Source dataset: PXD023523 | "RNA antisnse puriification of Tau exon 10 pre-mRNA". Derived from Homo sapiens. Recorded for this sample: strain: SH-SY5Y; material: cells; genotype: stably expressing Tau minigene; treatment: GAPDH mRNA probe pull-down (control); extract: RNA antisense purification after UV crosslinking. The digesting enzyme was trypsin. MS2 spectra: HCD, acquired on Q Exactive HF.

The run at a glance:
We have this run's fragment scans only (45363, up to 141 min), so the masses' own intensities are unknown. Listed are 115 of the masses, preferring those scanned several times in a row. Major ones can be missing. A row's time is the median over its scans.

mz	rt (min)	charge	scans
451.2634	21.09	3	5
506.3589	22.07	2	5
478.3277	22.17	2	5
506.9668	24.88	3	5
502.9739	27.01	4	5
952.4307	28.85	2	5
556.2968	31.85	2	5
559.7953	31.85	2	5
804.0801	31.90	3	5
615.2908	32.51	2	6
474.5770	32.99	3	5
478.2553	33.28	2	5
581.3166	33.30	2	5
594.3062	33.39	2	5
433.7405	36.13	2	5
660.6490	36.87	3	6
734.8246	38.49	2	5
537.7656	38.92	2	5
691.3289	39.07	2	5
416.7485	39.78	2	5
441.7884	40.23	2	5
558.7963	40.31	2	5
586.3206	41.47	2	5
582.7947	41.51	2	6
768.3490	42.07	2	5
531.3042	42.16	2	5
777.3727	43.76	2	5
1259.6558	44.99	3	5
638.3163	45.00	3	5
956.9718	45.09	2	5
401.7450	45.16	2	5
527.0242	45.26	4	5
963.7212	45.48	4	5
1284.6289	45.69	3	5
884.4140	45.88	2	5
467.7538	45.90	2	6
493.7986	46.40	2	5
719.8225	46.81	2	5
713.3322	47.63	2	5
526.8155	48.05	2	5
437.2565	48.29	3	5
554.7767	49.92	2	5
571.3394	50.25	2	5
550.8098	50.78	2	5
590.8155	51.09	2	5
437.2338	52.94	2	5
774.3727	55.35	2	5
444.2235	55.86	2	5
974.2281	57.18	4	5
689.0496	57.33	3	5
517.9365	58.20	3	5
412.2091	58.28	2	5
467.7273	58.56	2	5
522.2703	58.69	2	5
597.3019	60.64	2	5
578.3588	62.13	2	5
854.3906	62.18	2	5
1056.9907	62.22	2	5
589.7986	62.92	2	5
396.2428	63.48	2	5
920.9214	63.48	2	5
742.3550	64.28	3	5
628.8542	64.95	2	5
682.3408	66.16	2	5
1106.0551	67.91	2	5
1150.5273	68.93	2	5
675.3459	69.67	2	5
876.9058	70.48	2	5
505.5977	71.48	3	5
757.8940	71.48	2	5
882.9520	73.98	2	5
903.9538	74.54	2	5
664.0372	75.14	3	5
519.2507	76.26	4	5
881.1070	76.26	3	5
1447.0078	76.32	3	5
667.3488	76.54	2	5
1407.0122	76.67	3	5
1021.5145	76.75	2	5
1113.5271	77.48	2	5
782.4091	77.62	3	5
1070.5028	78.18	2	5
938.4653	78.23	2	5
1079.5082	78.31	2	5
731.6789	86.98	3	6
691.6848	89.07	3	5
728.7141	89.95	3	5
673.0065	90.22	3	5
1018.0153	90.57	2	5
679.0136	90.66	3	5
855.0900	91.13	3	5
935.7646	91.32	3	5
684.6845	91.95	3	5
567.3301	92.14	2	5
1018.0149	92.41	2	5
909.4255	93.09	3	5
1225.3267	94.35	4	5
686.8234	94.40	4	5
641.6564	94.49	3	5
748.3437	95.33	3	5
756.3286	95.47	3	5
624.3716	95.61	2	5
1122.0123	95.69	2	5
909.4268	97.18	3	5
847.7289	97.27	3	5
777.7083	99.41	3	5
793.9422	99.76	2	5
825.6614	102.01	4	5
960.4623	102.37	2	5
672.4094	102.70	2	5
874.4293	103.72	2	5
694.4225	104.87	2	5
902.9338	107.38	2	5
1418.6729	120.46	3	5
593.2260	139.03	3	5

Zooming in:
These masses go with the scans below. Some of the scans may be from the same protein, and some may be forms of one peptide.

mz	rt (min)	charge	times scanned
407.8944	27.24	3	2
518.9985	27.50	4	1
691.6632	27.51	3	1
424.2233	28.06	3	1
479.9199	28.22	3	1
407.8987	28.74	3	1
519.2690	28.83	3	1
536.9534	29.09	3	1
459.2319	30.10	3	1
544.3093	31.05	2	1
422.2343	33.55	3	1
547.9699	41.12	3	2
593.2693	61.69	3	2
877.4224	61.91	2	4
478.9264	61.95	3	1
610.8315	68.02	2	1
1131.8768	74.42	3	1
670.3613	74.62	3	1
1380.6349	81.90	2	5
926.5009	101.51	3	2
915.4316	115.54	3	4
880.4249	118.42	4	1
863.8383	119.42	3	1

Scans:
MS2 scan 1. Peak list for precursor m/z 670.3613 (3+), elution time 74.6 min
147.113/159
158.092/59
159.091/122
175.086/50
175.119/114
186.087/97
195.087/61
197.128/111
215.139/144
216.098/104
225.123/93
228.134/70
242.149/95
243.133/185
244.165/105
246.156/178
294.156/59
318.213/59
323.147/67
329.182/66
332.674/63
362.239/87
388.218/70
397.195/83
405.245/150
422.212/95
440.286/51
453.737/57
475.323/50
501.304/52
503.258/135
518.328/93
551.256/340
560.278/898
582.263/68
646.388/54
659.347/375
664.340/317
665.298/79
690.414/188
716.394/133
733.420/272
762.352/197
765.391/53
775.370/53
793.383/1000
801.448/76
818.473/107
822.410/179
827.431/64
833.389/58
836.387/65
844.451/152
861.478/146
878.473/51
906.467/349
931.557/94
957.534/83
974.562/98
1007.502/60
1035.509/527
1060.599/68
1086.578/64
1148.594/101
Assignments:
m/z 147.113: y(1)
m/z 318.213: y(2)
m/z 405.245: y(3)
m/z 518.328: y(4)
m/z 646.388: y(5)
m/z 733.420: y(6)
m/z 861.478: y(7)
m/z 974.562: y(8)
m/z 195.087: b(2)
m/z 294.156: b(3)
m/z 422.212: b(4)
m/z 551.256: b(5)
m/z 664.340: b(6)
m/z 332.674: b(6)++
m/z 793.383: b(7)
m/z 397.195: b(7)++
m/z 906.467: b(8)
m/z 453.737: b(8)++
m/z 1035.509: b(9)
m/z 1148.594: b(10)
m/z 388.218: y(3)-NH3
m/z 501.304: y(4)-NH3
m/z 716.394: y(6)-NH3
m/z 844.451: y(7)-NH3
m/z 957.534: y(8)-NH3
m/z 1086.578: y(9)-NH3
m/z 775.370: b(7)-H2O
m/z 765.391: a(7)
m/z 878.473: a(8)
m/z 215.139: internal-EL-CO
m/z 216.098: internal-QS
m/z 225.123: internal-EL-H2O
m/z 228.134: internal-VQ
m/z 242.149: internal-LQ
m/z 243.133: internal-EL
m/z 329.182: internal-LQS
Call: HGVQELEIELQSQLSK[Carbamyl]K (fairly confident)

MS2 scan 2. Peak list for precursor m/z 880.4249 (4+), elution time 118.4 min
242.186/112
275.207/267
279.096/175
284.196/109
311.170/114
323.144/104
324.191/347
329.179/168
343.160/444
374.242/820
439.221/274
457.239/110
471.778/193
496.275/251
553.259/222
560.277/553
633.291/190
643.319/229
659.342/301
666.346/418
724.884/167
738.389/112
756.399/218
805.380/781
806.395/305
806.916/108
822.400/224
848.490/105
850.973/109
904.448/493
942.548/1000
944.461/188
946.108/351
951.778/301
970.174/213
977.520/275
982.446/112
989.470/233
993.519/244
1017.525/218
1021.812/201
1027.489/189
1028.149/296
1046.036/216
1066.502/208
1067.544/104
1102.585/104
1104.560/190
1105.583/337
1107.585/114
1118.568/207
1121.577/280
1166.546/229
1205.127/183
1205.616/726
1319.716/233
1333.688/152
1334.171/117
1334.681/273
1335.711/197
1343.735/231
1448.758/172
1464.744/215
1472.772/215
Assignments:
m/z 275.207: y(2)
m/z 848.490: y(7)
m/z 977.520: y(8)
m/z 1105.583: y(9)
m/z 1319.716: y(11)
m/z 1448.758: y(12)
m/z 724.884: y(12)++
m/z 946.108: y(23)+++
m/z 1021.812: y(25)+++
m/z 324.191: b(3)-NH3
m/z 439.221: b(4)-NH3
m/z 553.259: b(5)-NH3
m/z 666.346: b(6)-NH3
m/z 311.170: internal-NLT-H2O
m/z 329.179: internal-NLT
m/z 343.160: internal-LDN
Call: QVLDNLTM[Dioxidation]EKSDLEMQYETLQEELM[Oxidation]ALKK (doubtful); else QVLDNLTMEKSDLEM[Dioxidation]QYETLQEELM[Oxidation]ALKK (doubtful)

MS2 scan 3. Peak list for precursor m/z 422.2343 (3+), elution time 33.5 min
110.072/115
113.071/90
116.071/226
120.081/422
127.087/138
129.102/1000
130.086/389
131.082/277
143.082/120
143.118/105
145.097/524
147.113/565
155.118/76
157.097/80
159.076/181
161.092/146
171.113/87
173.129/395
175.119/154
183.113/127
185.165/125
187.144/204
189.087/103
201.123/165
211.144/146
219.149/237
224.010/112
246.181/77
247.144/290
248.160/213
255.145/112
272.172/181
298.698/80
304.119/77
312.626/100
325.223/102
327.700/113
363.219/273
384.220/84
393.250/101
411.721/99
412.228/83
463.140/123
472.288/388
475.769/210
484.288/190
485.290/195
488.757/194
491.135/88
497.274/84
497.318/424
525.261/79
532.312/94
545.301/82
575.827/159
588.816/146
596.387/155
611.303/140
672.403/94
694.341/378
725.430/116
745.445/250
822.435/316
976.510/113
Assignments:
m/z 147.113: y(1)
m/z 246.181: y(2)
m/z 393.250: y(3)
m/z 694.341: y(6)
m/z 822.435: y(7)
m/z 411.721: y(7)++
m/z 475.769: y(8)++
m/z 532.312: y(9)++
m/z 575.827: y(10)++
m/z 384.220: y(10)+++
m/z 129.102: y(1)-H2O
m/z 130.086: y(1)-NH3
m/z 120.081: immonium F
Call: [Carbamyl]-ASIKKGEDFVK (tentative); else ASIK[Carbamyl]KGEDFVK (tentative)

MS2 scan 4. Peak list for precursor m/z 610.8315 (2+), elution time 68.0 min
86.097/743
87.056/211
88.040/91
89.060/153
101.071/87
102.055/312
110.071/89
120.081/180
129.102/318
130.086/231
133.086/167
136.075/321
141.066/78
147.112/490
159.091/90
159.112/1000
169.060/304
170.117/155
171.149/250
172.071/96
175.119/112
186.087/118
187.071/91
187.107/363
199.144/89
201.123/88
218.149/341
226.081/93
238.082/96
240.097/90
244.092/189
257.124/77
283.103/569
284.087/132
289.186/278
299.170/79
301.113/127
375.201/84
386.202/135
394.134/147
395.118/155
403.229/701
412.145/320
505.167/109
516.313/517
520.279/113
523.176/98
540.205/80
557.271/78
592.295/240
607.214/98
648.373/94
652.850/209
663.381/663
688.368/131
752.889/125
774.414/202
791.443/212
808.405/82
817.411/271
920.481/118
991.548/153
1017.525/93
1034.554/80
Assignments: none
Call: no confident match

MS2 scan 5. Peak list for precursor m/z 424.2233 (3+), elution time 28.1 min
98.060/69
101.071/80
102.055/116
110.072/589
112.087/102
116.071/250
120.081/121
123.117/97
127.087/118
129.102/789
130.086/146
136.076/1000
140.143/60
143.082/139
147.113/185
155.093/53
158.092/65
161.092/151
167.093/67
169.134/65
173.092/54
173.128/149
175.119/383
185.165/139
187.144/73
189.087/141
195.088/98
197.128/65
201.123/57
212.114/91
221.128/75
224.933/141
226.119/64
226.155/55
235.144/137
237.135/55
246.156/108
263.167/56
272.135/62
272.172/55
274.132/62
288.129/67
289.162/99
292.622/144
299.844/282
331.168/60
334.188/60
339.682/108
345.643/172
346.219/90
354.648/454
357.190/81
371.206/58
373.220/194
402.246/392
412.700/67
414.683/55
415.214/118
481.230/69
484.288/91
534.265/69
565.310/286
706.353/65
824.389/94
Assignments:
m/z 175.119: y(1)
m/z 289.162: y(2)
m/z 402.246: y(3)
m/z 565.310: y(4)
m/z 129.102: b(2)++
m/z 706.353: b(6)
m/z 158.092: y(1)-NH3
m/z 272.135: y(2)-NH3
m/z 112.087: immonium R-NH3
m/z 136.076: immonium Y
Call: KKGDNYYLNR (confident)

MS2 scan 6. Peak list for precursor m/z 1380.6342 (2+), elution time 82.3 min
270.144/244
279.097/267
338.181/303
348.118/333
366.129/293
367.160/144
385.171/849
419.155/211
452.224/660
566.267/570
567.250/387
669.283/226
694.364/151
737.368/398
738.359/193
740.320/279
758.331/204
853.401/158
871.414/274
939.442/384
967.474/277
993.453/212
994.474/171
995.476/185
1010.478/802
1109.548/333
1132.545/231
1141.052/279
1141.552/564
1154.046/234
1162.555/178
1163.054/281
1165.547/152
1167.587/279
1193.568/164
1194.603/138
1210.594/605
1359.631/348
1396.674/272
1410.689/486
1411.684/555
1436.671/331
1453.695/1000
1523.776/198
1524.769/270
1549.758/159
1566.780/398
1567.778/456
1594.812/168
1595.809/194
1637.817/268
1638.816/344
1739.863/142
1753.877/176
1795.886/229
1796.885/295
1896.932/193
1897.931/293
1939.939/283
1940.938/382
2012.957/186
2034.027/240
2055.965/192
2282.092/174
Assignments: none
Call: none found

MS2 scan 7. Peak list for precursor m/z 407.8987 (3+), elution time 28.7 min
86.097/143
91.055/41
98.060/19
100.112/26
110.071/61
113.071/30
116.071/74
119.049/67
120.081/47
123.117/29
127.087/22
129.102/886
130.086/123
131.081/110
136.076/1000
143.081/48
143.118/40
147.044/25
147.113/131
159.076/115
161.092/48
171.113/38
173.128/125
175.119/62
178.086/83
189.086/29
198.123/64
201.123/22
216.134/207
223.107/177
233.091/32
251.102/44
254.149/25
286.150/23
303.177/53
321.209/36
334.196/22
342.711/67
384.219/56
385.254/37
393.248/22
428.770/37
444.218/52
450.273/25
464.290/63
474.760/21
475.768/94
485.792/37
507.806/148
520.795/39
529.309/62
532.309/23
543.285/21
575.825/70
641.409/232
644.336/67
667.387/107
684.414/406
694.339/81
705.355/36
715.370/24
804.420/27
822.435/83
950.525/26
Assignments:
m/z 147.113: y(1)
m/z 393.248: y(3)
m/z 694.339: y(6)
m/z 822.435: y(7)
m/z 950.525: y(8)
m/z 475.768: y(8)++
m/z 532.309: y(9)++
m/z 575.825: y(10)++
m/z 384.219: y(10)+++
m/z 159.076: b(2)
m/z 129.102: y(1)-H2O
m/z 130.086: y(1)-NH3
m/z 804.420: y(7)-H2O
m/z 254.149: b(3)-H2O
m/z 131.081: a(2)
m/z 86.097: immonium L/I
m/z 120.081: immonium F
Call: ASIKKGEDFVK (confident)

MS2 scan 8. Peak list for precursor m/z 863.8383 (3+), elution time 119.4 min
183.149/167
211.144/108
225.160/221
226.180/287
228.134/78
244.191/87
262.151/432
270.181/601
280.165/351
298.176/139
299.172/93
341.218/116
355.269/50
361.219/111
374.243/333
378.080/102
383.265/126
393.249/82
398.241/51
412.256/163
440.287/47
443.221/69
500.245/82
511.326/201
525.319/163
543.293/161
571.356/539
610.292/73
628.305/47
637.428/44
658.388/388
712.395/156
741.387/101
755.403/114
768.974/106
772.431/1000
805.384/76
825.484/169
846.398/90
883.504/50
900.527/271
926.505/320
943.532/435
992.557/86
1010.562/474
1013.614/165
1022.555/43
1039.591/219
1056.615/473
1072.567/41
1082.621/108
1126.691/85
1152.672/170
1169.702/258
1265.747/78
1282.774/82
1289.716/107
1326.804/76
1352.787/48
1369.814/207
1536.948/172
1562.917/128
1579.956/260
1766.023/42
Assignments:
m/z 262.151: y(2)
m/z 361.219: y(3)
m/z 571.356: y(5)
m/z 658.388: y(6)
m/z 772.431: y(7)
m/z 943.532: y(8)
m/z 1056.615: y(9)
m/z 1169.702: y(10)
m/z 1282.774: y(11)
m/z 1369.814: y(12)
m/z 1579.956: y(14)
m/z 270.181: b(3)
m/z 383.265: b(4)
m/z 440.287: b(5)
m/z 511.326: b(6)
m/z 712.395: b(9)
m/z 825.484: b(10)
m/z 1010.562: b(12)
m/z 755.403: y(7)-NH3
m/z 926.505: y(8)-NH3
m/z 1039.591: y(9)-NH3
m/z 1152.672: y(10)-NH3
m/z 1265.747: y(11)-NH3
m/z 1352.787: y(12)-NH3
m/z 1562.917: y(14)-NH3
m/z 992.557: b(12)-H2O
m/z 1289.716: b(15)-H2O
m/z 355.269: a(4)
m/z 183.149: internal-PL-CO
m/z 211.144: internal-PL
m/z 228.134: internal-GGI
m/z 280.165: internal-PLS-H2O
m/z 298.176: internal-PLS
m/z 299.172: internal-IGQ
m/z 341.218: internal-AVLG
m/z 637.428: internal-PLSLLL
Call: VAVLGASGGIGQPLSLLLK[Carbamyl]NSPLVSR (fairly confident)

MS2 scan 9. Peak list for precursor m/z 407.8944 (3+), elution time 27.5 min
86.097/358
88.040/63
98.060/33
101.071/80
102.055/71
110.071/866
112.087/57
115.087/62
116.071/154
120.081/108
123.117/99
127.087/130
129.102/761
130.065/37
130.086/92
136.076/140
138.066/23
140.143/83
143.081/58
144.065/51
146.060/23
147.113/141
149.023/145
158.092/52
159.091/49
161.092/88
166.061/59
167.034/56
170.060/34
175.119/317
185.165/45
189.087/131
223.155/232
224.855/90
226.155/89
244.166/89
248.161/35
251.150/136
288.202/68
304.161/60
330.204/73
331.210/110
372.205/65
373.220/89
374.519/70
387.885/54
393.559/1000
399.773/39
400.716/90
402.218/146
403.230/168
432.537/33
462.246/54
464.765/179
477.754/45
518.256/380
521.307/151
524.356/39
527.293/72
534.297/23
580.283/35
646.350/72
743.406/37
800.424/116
Assignments:
m/z 175.119: y(1)
m/z 304.161: y(2)
m/z 403.230: y(3)
m/z 518.256: y(4)
m/z 646.350: y(5)
m/z 743.406: y(6)
m/z 372.205: y(6)++
m/z 800.424: y(7)
m/z 400.716: y(7)++
m/z 251.150: b(2)
m/z 158.092: y(1)-NH3
m/z 477.754: y(8)-NH3++
m/z 534.297: y(9)-NH3++
m/z 462.246: b(4)-NH3
m/z 223.155: a(2)
m/z 402.218: prec-NH3+++
m/z 86.097: immonium L/I
m/z 88.040: immonium D
m/z 102.055: immonium E
m/z 110.071: immonium H
m/z 112.087: immonium R-NH3
Call: HIK[Carbamyl]GPKDVER (leaning); else [Carbamyl]-HIKGPKDVER (doubtful)

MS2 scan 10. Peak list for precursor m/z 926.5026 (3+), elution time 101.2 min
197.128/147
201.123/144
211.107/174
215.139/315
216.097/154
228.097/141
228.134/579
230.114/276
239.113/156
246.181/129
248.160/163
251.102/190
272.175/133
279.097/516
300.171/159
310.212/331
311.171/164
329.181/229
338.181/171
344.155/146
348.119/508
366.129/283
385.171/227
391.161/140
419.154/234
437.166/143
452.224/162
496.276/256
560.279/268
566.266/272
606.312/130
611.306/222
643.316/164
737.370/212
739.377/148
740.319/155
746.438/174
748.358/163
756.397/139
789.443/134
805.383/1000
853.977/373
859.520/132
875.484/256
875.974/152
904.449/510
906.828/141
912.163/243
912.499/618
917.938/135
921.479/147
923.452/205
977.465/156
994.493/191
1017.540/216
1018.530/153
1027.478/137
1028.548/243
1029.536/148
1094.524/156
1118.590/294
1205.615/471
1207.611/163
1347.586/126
Assignments: none
Call: unknown

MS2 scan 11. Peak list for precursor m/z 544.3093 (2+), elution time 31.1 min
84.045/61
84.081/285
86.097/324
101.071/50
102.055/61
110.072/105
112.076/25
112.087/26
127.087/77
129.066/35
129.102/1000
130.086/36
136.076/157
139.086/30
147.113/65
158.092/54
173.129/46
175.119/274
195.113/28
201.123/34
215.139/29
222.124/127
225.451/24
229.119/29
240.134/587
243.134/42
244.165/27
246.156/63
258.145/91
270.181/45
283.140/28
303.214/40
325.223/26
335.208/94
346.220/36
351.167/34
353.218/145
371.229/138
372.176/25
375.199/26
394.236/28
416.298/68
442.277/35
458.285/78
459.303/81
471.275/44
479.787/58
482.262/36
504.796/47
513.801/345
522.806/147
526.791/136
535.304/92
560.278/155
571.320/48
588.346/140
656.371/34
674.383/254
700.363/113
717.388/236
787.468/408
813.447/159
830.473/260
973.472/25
Assignments:
m/z 175.119: y(1)
m/z 346.220: y(2)
m/z 459.303: y(3)
m/z 588.346: y(4)
m/z 717.388: y(5)
m/z 830.473: y(6)
m/z 479.787: y(7)++
m/z 258.145: b(2)
m/z 371.229: b(3)
m/z 158.092: y(1)-NH3
m/z 442.277: y(3)-NH3
m/z 571.320: y(4)-NH3
m/z 700.363: y(5)-NH3
m/z 813.447: y(6)-NH3
m/z 471.275: y(7)-NH3++
m/z 240.134: b(2)-H2O
m/z 353.218: b(3)-H2O
m/z 482.262: b(4)-H2O
m/z 102.055: a(1)
m/z 535.304: prec-H2O++
m/z 215.139: internal-LE-CO
m/z 243.134: internal-LE
m/z 372.176: internal-LEE
m/z 84.045: immonium E-H2O
m/z 84.081: immonium K-NH3
m/z 86.097: immonium L/I
m/z 112.087: immonium R-NH3
Call: EKLEELK[Carbamyl]R (fairly confident)

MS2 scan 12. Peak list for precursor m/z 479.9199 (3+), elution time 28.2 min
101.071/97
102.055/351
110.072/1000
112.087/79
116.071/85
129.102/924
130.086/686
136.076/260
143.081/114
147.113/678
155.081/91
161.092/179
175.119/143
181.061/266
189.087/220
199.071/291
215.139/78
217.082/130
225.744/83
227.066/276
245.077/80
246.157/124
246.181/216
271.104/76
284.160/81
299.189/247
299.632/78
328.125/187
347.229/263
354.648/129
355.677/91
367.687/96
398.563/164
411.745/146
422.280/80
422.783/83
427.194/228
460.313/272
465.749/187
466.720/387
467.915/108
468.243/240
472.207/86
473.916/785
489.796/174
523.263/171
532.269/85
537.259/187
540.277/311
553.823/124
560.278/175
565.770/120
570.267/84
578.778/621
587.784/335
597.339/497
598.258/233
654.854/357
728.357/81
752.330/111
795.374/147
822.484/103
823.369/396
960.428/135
Assignments:
m/z 147.113: y(1)
m/z 246.181: y(2)
m/z 347.229: y(3)
m/z 460.313: y(4)
m/z 299.189: y(5)++
m/z 822.484: y(8)
m/z 411.745: y(8)++
m/z 489.796: y(9)++
m/z 553.823: y(10)++
m/z 597.339: y(11)++
m/z 398.563: y(11)+++
m/z 654.854: y(12)++
m/z 245.077: b(2)
m/z 129.102: y(1)-H2O
m/z 130.086: y(1)-NH3
m/z 227.066: b(2)-H2O
m/z 598.258: b(5)-H2O
m/z 299.632: b(5)-H2O++
m/z 752.330: b(7)-H2O
m/z 823.369: b(8)-H2O
m/z 960.428: b(9)-H2O
m/z 537.259: b(10)-H2O++
m/z 587.784: b(11)-H2O++
m/z 102.055: a(1)
m/z 217.082: a(2)
m/z 473.916: prec-H2O+++
m/z 155.081: internal-PG
m/z 215.139: internal-LT
m/z 101.071: immonium Q
m/z 110.072: immonium H
m/z 112.087: immonium R-NH3
Call: EDSQRPGAHLTVK (confident)

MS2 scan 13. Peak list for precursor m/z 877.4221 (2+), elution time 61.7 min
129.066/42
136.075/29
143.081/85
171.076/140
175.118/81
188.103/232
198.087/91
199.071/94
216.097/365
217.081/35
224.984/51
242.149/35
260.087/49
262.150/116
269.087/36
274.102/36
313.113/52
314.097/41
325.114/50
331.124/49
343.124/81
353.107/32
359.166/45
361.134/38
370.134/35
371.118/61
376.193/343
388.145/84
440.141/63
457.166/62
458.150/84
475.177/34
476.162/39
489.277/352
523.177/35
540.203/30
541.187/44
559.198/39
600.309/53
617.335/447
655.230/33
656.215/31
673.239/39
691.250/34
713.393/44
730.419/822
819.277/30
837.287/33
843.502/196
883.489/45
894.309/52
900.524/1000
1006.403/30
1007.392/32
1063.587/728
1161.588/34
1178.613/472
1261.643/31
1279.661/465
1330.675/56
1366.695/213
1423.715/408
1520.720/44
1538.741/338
Assignments:
m/z 175.118: y(1)
m/z 262.150: y(2)
m/z 376.193: y(3)
m/z 489.277: y(4)
m/z 617.335: y(5)
m/z 730.419: y(6)
m/z 843.502: y(7)
m/z 900.524: y(8)
m/z 1063.587: y(9)
m/z 1178.613: y(10)
m/z 1279.661: y(11)
m/z 1366.695: y(12)
m/z 1423.715: y(13)
m/z 1538.741: y(14)
m/z 216.097: b(2)
m/z 331.124: b(3)
m/z 388.145: b(4)
m/z 475.177: b(5)
m/z 691.250: b(7)
m/z 359.166: y(3)-NH3
m/z 600.309: y(5)-NH3
m/z 713.393: y(6)-NH3
m/z 883.489: y(8)-NH3
m/z 1161.588: y(10)-NH3
m/z 1261.643: y(11)-H2O
m/z 1520.720: y(14)-H2O
m/z 198.087: b(2)-H2O
m/z 199.071: b(2)-NH3
m/z 313.113: b(3)-H2O
m/z 314.097: b(3)-NH3
m/z 370.134: b(4)-H2O
m/z 371.118: b(4)-NH3
m/z 457.166: b(5)-H2O
m/z 458.150: b(5)-NH3
m/z 559.198: b(6)-NH3
m/z 673.239: b(7)-H2O
m/z 837.287: b(8)-NH3
m/z 894.309: b(9)-NH3
m/z 1006.403: b(10)-H2O
m/z 1007.392: b(10)-NH3
m/z 188.103: a(2)
m/z 217.081: internal-TD
m/z 242.149: internal-LQ
m/z 260.087: internal-DGS
m/z 274.102: internal-TDG
m/z 361.134: internal-TDGS
m/z 136.075: immonium Y
Call: NTDGSTDYGILQINSR (confident)

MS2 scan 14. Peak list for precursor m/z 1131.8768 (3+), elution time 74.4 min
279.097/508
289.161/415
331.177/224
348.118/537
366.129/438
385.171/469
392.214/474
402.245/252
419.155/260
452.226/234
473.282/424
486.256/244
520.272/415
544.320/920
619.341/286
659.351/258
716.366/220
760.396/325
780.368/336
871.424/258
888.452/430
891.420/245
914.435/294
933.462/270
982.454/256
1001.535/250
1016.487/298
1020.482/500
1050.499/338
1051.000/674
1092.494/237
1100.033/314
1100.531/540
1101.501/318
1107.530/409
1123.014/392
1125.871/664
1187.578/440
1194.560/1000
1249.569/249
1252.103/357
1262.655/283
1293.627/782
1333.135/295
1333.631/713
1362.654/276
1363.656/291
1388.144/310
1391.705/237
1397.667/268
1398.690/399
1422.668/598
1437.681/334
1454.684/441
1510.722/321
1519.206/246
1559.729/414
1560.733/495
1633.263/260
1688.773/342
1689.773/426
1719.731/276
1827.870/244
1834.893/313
Assignments:
m/z 392.214: y(4)
m/z 520.272: y(5)
m/z 619.341: y(6)
m/z 933.462: y(9)
m/z 1107.530: y(11)
m/z 1194.560: y(12)
m/z 1293.627: y(13)
m/z 1422.668: y(14)
m/z 1559.729: y(15)
m/z 780.368: y(15)++
m/z 1688.773: y(16)
m/z 1016.487: y(19)++
m/z 1252.103: y(23)++
m/z 1333.631: y(24)++
m/z 1397.667: y(25)++
m/z 1454.684: y(26)++
m/z 1519.206: y(27)++
m/z 1633.263: y(29)++
m/z 486.256: b(4)
m/z 891.420: b(7)
m/z 1020.482: b(8)
m/z 1249.569: b(10)
m/z 1362.654: b(11)
m/z 1834.893: b(15)
m/z 1051.000: b(17)++
m/z 1100.531: b(18)++
m/z 1187.578: b(20)++
m/z 1388.144: b(24)++
m/z 1437.681: b(25)++
m/z 1125.871: prec-H2O+++
m/z 1363.656: b(11) M+1
m/z 1560.733: y(15) M+1
m/z 1689.773: y(16) M+1
Call: KDIENQYETQITQ[Deamidated]IEHEVSSSGQEVQSSAK (leaning); else KDIENQYETQITQIEHEVSSSGQEVQSSAK at M+1 (doubtful)

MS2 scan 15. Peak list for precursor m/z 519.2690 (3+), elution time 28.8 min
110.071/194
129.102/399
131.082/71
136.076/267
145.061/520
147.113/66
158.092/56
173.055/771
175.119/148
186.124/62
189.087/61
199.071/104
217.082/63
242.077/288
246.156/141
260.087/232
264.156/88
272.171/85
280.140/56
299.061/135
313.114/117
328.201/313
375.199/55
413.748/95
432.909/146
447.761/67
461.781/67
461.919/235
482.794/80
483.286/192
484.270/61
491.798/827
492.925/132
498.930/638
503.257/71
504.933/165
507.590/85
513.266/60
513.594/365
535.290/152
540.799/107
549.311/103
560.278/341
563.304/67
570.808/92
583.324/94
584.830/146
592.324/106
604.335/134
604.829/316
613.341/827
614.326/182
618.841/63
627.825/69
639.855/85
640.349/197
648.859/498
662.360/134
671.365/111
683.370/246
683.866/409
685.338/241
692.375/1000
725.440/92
Assignments:
m/z 175.119: y(1)
m/z 272.171: y(2)
m/z 725.440: y(6)
m/z 491.798: y(8)++
m/z 549.311: y(9)++
m/z 584.830: y(10)++
m/z 613.341: y(11)++
m/z 648.859: y(12)++
m/z 432.909: y(12)+++
m/z 692.375: y(13)++
m/z 461.919: y(13)+++
m/z 173.055: b(1)
m/z 260.087: b(2)
m/z 158.092: y(1)-NH3
m/z 482.794: y(8)-H2O++
m/z 483.286: y(8)-NH3++
m/z 540.799: y(9)-NH3++
m/z 604.335: y(11)-H2O++
m/z 604.829: y(11)-NH3++
m/z 639.855: y(12)-H2O++
m/z 640.349: y(12)-NH3++
m/z 683.370: y(13)-H2O++
m/z 683.866: y(13)-NH3++
m/z 242.077: b(2)-H2O
m/z 313.114: b(3)-H2O
m/z 145.061: a(1)
m/z 513.266: prec-H2O+++
m/z 513.594: prec-NH3+++
m/z 189.087: internal-DT-CO
m/z 199.071: internal-DT-H2O
m/z 217.082: internal-DT
Call: [Carbamyl]-ESAGADTRPTVRPR (fairly confident)

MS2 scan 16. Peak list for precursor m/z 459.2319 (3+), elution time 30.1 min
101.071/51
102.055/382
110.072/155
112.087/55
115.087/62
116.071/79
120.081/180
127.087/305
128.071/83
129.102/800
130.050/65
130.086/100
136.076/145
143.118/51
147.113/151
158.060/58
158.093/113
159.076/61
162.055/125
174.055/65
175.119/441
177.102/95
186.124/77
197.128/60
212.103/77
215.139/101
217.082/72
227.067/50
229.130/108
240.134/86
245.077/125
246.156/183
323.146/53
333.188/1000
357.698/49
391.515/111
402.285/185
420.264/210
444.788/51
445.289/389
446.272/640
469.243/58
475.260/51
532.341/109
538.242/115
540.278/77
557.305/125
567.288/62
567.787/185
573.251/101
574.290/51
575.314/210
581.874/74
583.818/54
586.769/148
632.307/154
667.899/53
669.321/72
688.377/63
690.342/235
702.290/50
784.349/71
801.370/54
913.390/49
Assignments:
m/z 175.119: y(1)
m/z 246.156: y(2)
m/z 333.188: y(3)
m/z 446.272: y(4)
m/z 575.314: y(5)
m/z 690.342: y(6)
m/z 229.130: b(2)
m/z 557.305: b(5)
m/z 801.370: b(7)
m/z 158.093: y(1)-NH3
m/z 212.103: b(2)-NH3
m/z 469.243: b(4)-NH3
m/z 540.278: b(5)-NH3
m/z 669.321: b(6)-NH3
m/z 784.349: b(7)-NH3
m/z 913.390: b(8)-NH3
m/z 102.055: immonium E
m/z 112.087: immonium R-NH3
Call: GK[Carbamyl]KEAEDELSAR (tentative); else GKK[Carbamyl]EAEDELSAR (doubtful); else [Carbamyl]-GKKEAEDELSAR (doubtful)

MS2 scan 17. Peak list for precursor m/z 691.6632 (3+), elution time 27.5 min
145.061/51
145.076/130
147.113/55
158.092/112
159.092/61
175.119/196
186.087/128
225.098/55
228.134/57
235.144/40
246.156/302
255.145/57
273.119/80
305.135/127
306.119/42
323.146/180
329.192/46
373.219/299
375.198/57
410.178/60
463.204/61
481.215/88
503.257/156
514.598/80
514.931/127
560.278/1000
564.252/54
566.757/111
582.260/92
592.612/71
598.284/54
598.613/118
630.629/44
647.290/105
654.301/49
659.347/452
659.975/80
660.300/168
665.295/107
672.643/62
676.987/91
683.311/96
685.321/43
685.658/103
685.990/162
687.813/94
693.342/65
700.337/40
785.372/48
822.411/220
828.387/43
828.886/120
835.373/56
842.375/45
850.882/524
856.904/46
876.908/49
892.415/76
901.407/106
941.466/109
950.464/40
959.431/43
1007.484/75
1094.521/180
Assignments:
m/z 175.119: y(1)
m/z 373.219: y(3)
m/z 941.466: y(9)
m/z 693.342: y(14)++
m/z 145.061: b(2)
m/z 273.119: b(3)
m/z 566.757: b(12)++
m/z 700.337: b(15)++
m/z 850.882: b(18)++
m/z 901.407: b(19)++
m/z 158.092: y(1)-NH3
m/z 255.145: y(2)-NH3
m/z 842.375: b(18)-NH3++
m/z 685.658: prec-H2O+++
m/z 685.990: prec-NH3+++
Call: SGQGSDRGSGSRPGIEGDTPR (fairly confident)

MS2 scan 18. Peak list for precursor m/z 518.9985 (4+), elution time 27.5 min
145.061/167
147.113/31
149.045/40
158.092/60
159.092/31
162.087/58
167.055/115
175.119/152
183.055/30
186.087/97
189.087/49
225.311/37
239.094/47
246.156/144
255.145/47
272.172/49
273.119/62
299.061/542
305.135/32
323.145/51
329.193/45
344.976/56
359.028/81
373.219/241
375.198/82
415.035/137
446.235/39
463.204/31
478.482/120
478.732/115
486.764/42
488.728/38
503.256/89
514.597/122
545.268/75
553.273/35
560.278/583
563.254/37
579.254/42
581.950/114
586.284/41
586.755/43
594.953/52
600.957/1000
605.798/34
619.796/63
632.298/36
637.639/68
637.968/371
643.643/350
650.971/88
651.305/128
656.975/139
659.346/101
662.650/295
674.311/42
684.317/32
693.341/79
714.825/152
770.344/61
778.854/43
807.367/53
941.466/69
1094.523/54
Same neutral mass as scan 17, at another charge and at about the same time. Shared peaks include that scan's b(2), b(3), y(1), y(3), y(9) and y(14)++.
Assignments:
m/z 175.119: y(1)
m/z 272.172: y(2)
m/z 373.219: y(3)
m/z 545.268: y(5)
m/z 674.311: y(6)
m/z 941.466: y(9)
m/z 693.341: y(14)++
m/z 514.597: y(15)+++
m/z 581.950: y(17)+++
m/z 600.957: y(18)+++
m/z 643.643: y(19)+++
m/z 662.650: y(20)+++
m/z 145.061: b(2)
m/z 273.119: b(3)
m/z 158.092: y(1)-NH3
m/z 255.145: y(2)-NH3
Call: SGQGSDRGSGSRPGIEGDTPR (confident)

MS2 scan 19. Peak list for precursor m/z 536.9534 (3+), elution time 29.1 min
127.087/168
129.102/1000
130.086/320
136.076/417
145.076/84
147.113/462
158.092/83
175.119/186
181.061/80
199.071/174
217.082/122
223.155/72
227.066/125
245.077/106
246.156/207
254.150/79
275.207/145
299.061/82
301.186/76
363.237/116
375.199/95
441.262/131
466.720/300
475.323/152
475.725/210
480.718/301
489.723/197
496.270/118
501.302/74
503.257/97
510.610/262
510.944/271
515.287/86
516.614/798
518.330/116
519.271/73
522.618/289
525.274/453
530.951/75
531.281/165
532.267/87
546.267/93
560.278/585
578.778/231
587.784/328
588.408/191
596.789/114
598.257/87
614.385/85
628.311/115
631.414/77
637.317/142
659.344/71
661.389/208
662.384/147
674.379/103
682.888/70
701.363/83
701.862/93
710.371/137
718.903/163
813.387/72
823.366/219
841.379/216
Assignments:
m/z 147.113: y(1)
m/z 518.330: y(4)
m/z 631.414: y(5)
m/z 682.888: y(12)++
m/z 245.077: b(2)
m/z 841.379: b(8)
m/z 489.723: b(9)++
m/z 546.267: b(10)++
m/z 596.789: b(11)++
m/z 129.102: y(1)-H2O
m/z 130.086: y(1)-NH3
m/z 301.186: y(2)-NH3
m/z 501.302: y(4)-NH3
m/z 614.385: y(5)-NH3
m/z 674.379: y(12)-NH3++
m/z 227.066: b(2)-H2O
m/z 598.257: b(5)-H2O
m/z 823.366: b(8)-H2O
m/z 480.718: b(9)-H2O++
m/z 587.784: b(11)-H2O++
m/z 637.317: b(12)-H2O++
m/z 217.082: a(2)
m/z 813.387: a(8)
m/z 530.951: prec-H2O+++
m/z 531.281: prec-NH3+++
Call: EDSQRPGAHLTVK[Carbamyl]K (doubtful)

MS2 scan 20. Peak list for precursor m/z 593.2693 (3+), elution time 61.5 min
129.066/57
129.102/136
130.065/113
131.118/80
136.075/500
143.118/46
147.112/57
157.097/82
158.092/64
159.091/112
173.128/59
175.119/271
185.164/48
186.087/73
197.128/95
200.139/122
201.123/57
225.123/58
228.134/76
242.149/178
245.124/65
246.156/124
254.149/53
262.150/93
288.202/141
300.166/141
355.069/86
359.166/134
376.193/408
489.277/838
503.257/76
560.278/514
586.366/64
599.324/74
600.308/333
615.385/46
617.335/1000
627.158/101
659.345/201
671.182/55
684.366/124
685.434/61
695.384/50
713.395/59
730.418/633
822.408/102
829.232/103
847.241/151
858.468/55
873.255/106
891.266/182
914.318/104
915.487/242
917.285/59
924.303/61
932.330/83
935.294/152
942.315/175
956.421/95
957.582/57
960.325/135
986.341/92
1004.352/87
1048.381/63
Assignments:
m/z 175.119: y(1)
m/z 262.150: y(2)
m/z 376.193: y(3)
m/z 489.277: y(4)
m/z 617.335: y(5)
m/z 730.418: y(6)
m/z 935.294: b(9)
m/z 1048.381: b(10)
m/z 158.092: y(1)-NH3
m/z 245.124: y(2)-NH3
m/z 359.166: y(3)-NH3
m/z 599.324: y(5)-H2O
m/z 600.308: y(5)-NH3
m/z 300.166: y(5)-H2O++
m/z 713.395: y(6)-NH3
m/z 917.285: b(9)-H2O
m/z 200.139: internal-IN-CO
m/z 228.134: internal-IN
m/z 242.149: internal-LQ
m/z 136.075: immonium Y
Call: NTDGSTDYGILQINSR + an aluminium ion in place of three protons (+23.958 Da) (site open) (tentative)

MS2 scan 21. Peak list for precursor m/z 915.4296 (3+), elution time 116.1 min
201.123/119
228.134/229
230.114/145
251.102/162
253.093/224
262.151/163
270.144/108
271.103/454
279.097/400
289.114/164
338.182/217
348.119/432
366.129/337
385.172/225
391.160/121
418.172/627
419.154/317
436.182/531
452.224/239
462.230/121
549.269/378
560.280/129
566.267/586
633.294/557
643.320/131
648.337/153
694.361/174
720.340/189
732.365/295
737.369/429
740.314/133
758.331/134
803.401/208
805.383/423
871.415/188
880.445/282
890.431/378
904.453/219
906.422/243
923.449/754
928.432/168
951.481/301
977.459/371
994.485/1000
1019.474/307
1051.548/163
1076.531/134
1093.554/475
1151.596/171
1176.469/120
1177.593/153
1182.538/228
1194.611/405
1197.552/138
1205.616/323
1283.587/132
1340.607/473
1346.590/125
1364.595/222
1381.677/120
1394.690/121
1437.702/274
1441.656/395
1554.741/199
Assignments: none
Call: none found

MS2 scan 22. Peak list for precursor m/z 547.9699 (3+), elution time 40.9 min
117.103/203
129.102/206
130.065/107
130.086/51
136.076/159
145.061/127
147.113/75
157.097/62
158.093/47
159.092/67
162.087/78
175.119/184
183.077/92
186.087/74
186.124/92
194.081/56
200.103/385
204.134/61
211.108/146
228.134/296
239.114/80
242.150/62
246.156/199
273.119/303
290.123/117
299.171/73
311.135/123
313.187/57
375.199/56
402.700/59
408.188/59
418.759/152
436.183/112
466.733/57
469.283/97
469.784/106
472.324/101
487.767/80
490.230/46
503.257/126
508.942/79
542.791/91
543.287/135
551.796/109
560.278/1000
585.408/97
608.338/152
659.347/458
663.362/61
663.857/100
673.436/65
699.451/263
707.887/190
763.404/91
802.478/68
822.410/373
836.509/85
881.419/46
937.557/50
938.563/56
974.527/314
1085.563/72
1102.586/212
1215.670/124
Assignments:
m/z 147.113: y(1)
m/z 1102.586: y(10)
m/z 551.796: y(10)++
m/z 1215.670: y(11)
m/z 608.338: y(11)++
m/z 707.887: y(13)++
m/z 228.134: b(2)
m/z 299.171: b(3)
m/z 129.102: y(1)-H2O
m/z 130.086: y(1)-NH3
m/z 1085.563: y(10)-NH3
m/z 542.791: y(10)-H2O++
m/z 543.287: y(10)-NH3++
m/z 663.362: y(12)-H2O++
m/z 663.857: y(12)-NH3++
m/z 211.108: b(2)-NH3
m/z 313.187: internal-AQL
m/z 136.076: immonium Y
Call: QVAQLHPLSGYSITK (fairly confident)
Looks chimeric with: GVTHNIALLR (2+), giving b(2) 157.097, y(1) 175.119, y(4) 472.324, y(5) 585.408, y(6) 699.451, y(7) 836.509, y(8) 937.557

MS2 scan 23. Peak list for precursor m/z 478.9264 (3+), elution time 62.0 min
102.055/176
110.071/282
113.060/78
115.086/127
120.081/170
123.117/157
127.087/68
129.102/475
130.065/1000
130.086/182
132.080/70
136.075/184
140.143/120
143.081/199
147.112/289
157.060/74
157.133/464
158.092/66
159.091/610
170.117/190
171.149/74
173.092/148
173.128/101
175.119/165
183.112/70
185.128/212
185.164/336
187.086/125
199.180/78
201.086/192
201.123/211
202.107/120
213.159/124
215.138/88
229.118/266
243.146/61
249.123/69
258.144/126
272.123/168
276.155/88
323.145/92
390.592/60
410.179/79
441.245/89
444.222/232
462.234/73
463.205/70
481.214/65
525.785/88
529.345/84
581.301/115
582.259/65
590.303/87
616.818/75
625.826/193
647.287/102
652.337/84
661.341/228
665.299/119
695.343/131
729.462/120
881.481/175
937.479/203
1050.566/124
Assignments:
m/z 175.119: y(1)
m/z 937.479: y(7)
m/z 1050.566: y(8)
m/z 525.785: y(8)++
m/z 661.341: y(11)++
m/z 229.118: b(2)
m/z 158.092: y(1)-NH3
m/z 652.337: y(11)-H2O++
m/z 201.123: a(2)
m/z 102.055: immonium E
m/z 120.081: immonium F
Call: LDVGLELEMLFR (confident)

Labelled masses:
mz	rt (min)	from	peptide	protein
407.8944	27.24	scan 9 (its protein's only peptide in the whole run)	HIK[Carbamyl]GPKDVER (site uncertain)	TACO1 (rests on one peptide)
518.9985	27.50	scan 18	SGQGSDRGSGSRPGIEGDTPR	DPYSL3
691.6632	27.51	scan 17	SGQGSDRGSGSRPGIEGDTPR	DPYSL3
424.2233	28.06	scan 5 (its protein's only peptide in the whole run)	KKGDNYYLNR	FARS2 (rests on one peptide)
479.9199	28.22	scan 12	EDSQRPGAHLTVK	HNRNPA1 (or a close relative)
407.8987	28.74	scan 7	ASIKKGEDFVK	MDH2
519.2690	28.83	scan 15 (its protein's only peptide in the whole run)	[Carbamyl]-ESAGADTRPTVRPR	NDUFS3 (rests on one peptide)
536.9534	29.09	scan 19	EDSQRPGAHLTVK[Carbamyl]K (only a guess)	HNRNPA1 (or a close relative), if the peptide is right
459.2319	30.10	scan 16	GK[Carbamyl]KEAEDELSAR (site uncertain)	LONP1
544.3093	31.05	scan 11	EKLEELK[Carbamyl]R	LUC7L2
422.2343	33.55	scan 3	[Carbamyl]-ASIKKGEDFVK (site uncertain)	MDH2
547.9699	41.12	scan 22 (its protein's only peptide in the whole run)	QVAQLHPLSGYSITK	DHX32 (rests on one peptide)
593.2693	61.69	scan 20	NTDGSTDYGILQINSR and an aluminium ion in place of three protons (+23.958 Da), position not fixed by the fragments (only a guess)	LYZ of Gallus gallus, a contaminant, if the peptide is right
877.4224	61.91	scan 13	NTDGSTDYGILQINSR	LYZ of Gallus gallus, a contaminant
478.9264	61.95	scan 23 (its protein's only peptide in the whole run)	LDVGLELEMLFR	SRL (rests on one peptide)
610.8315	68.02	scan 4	unlabelled	-
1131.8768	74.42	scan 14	KDIENQYETQITQ[Deamidated]IEHEVSSSGQEVQSSAK (uncertain)	KRT9 (or a close relative), a contaminant
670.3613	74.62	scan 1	HGVQELEIELQSQLSK[Carbamyl]K	KRT9 (or a close relative), a contaminant
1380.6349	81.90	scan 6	unlabelled	-
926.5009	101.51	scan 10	unlabelled	-
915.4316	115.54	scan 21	unlabelled	-
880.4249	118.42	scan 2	QVLDNLTM[Dioxidation]EKSDLEMQYETLQEELM[Oxidation]ALKK (only a guess)	KRT9 (or a close relative), a contaminant, if the peptide is right
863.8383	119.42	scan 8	VAVLGASGGIGQPLSLLLK[Carbamyl]NSPLVSR	MDH2

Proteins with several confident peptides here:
- Scans 1 and 14: 2 peptides of Keratin, type I cytoskeletal 9 (KRT9, P35527), a common contaminant. These scans cover residues 339-368 and 375-391 of its 623 residues. Scan 2 may belong here too.
- Scans 3, 7 and 8: 2 peptides of Malate dehydrogenase, mitochondrial (MDH2, P40926). These scans cover residues 27-52 and 325-335 of its 338 residues.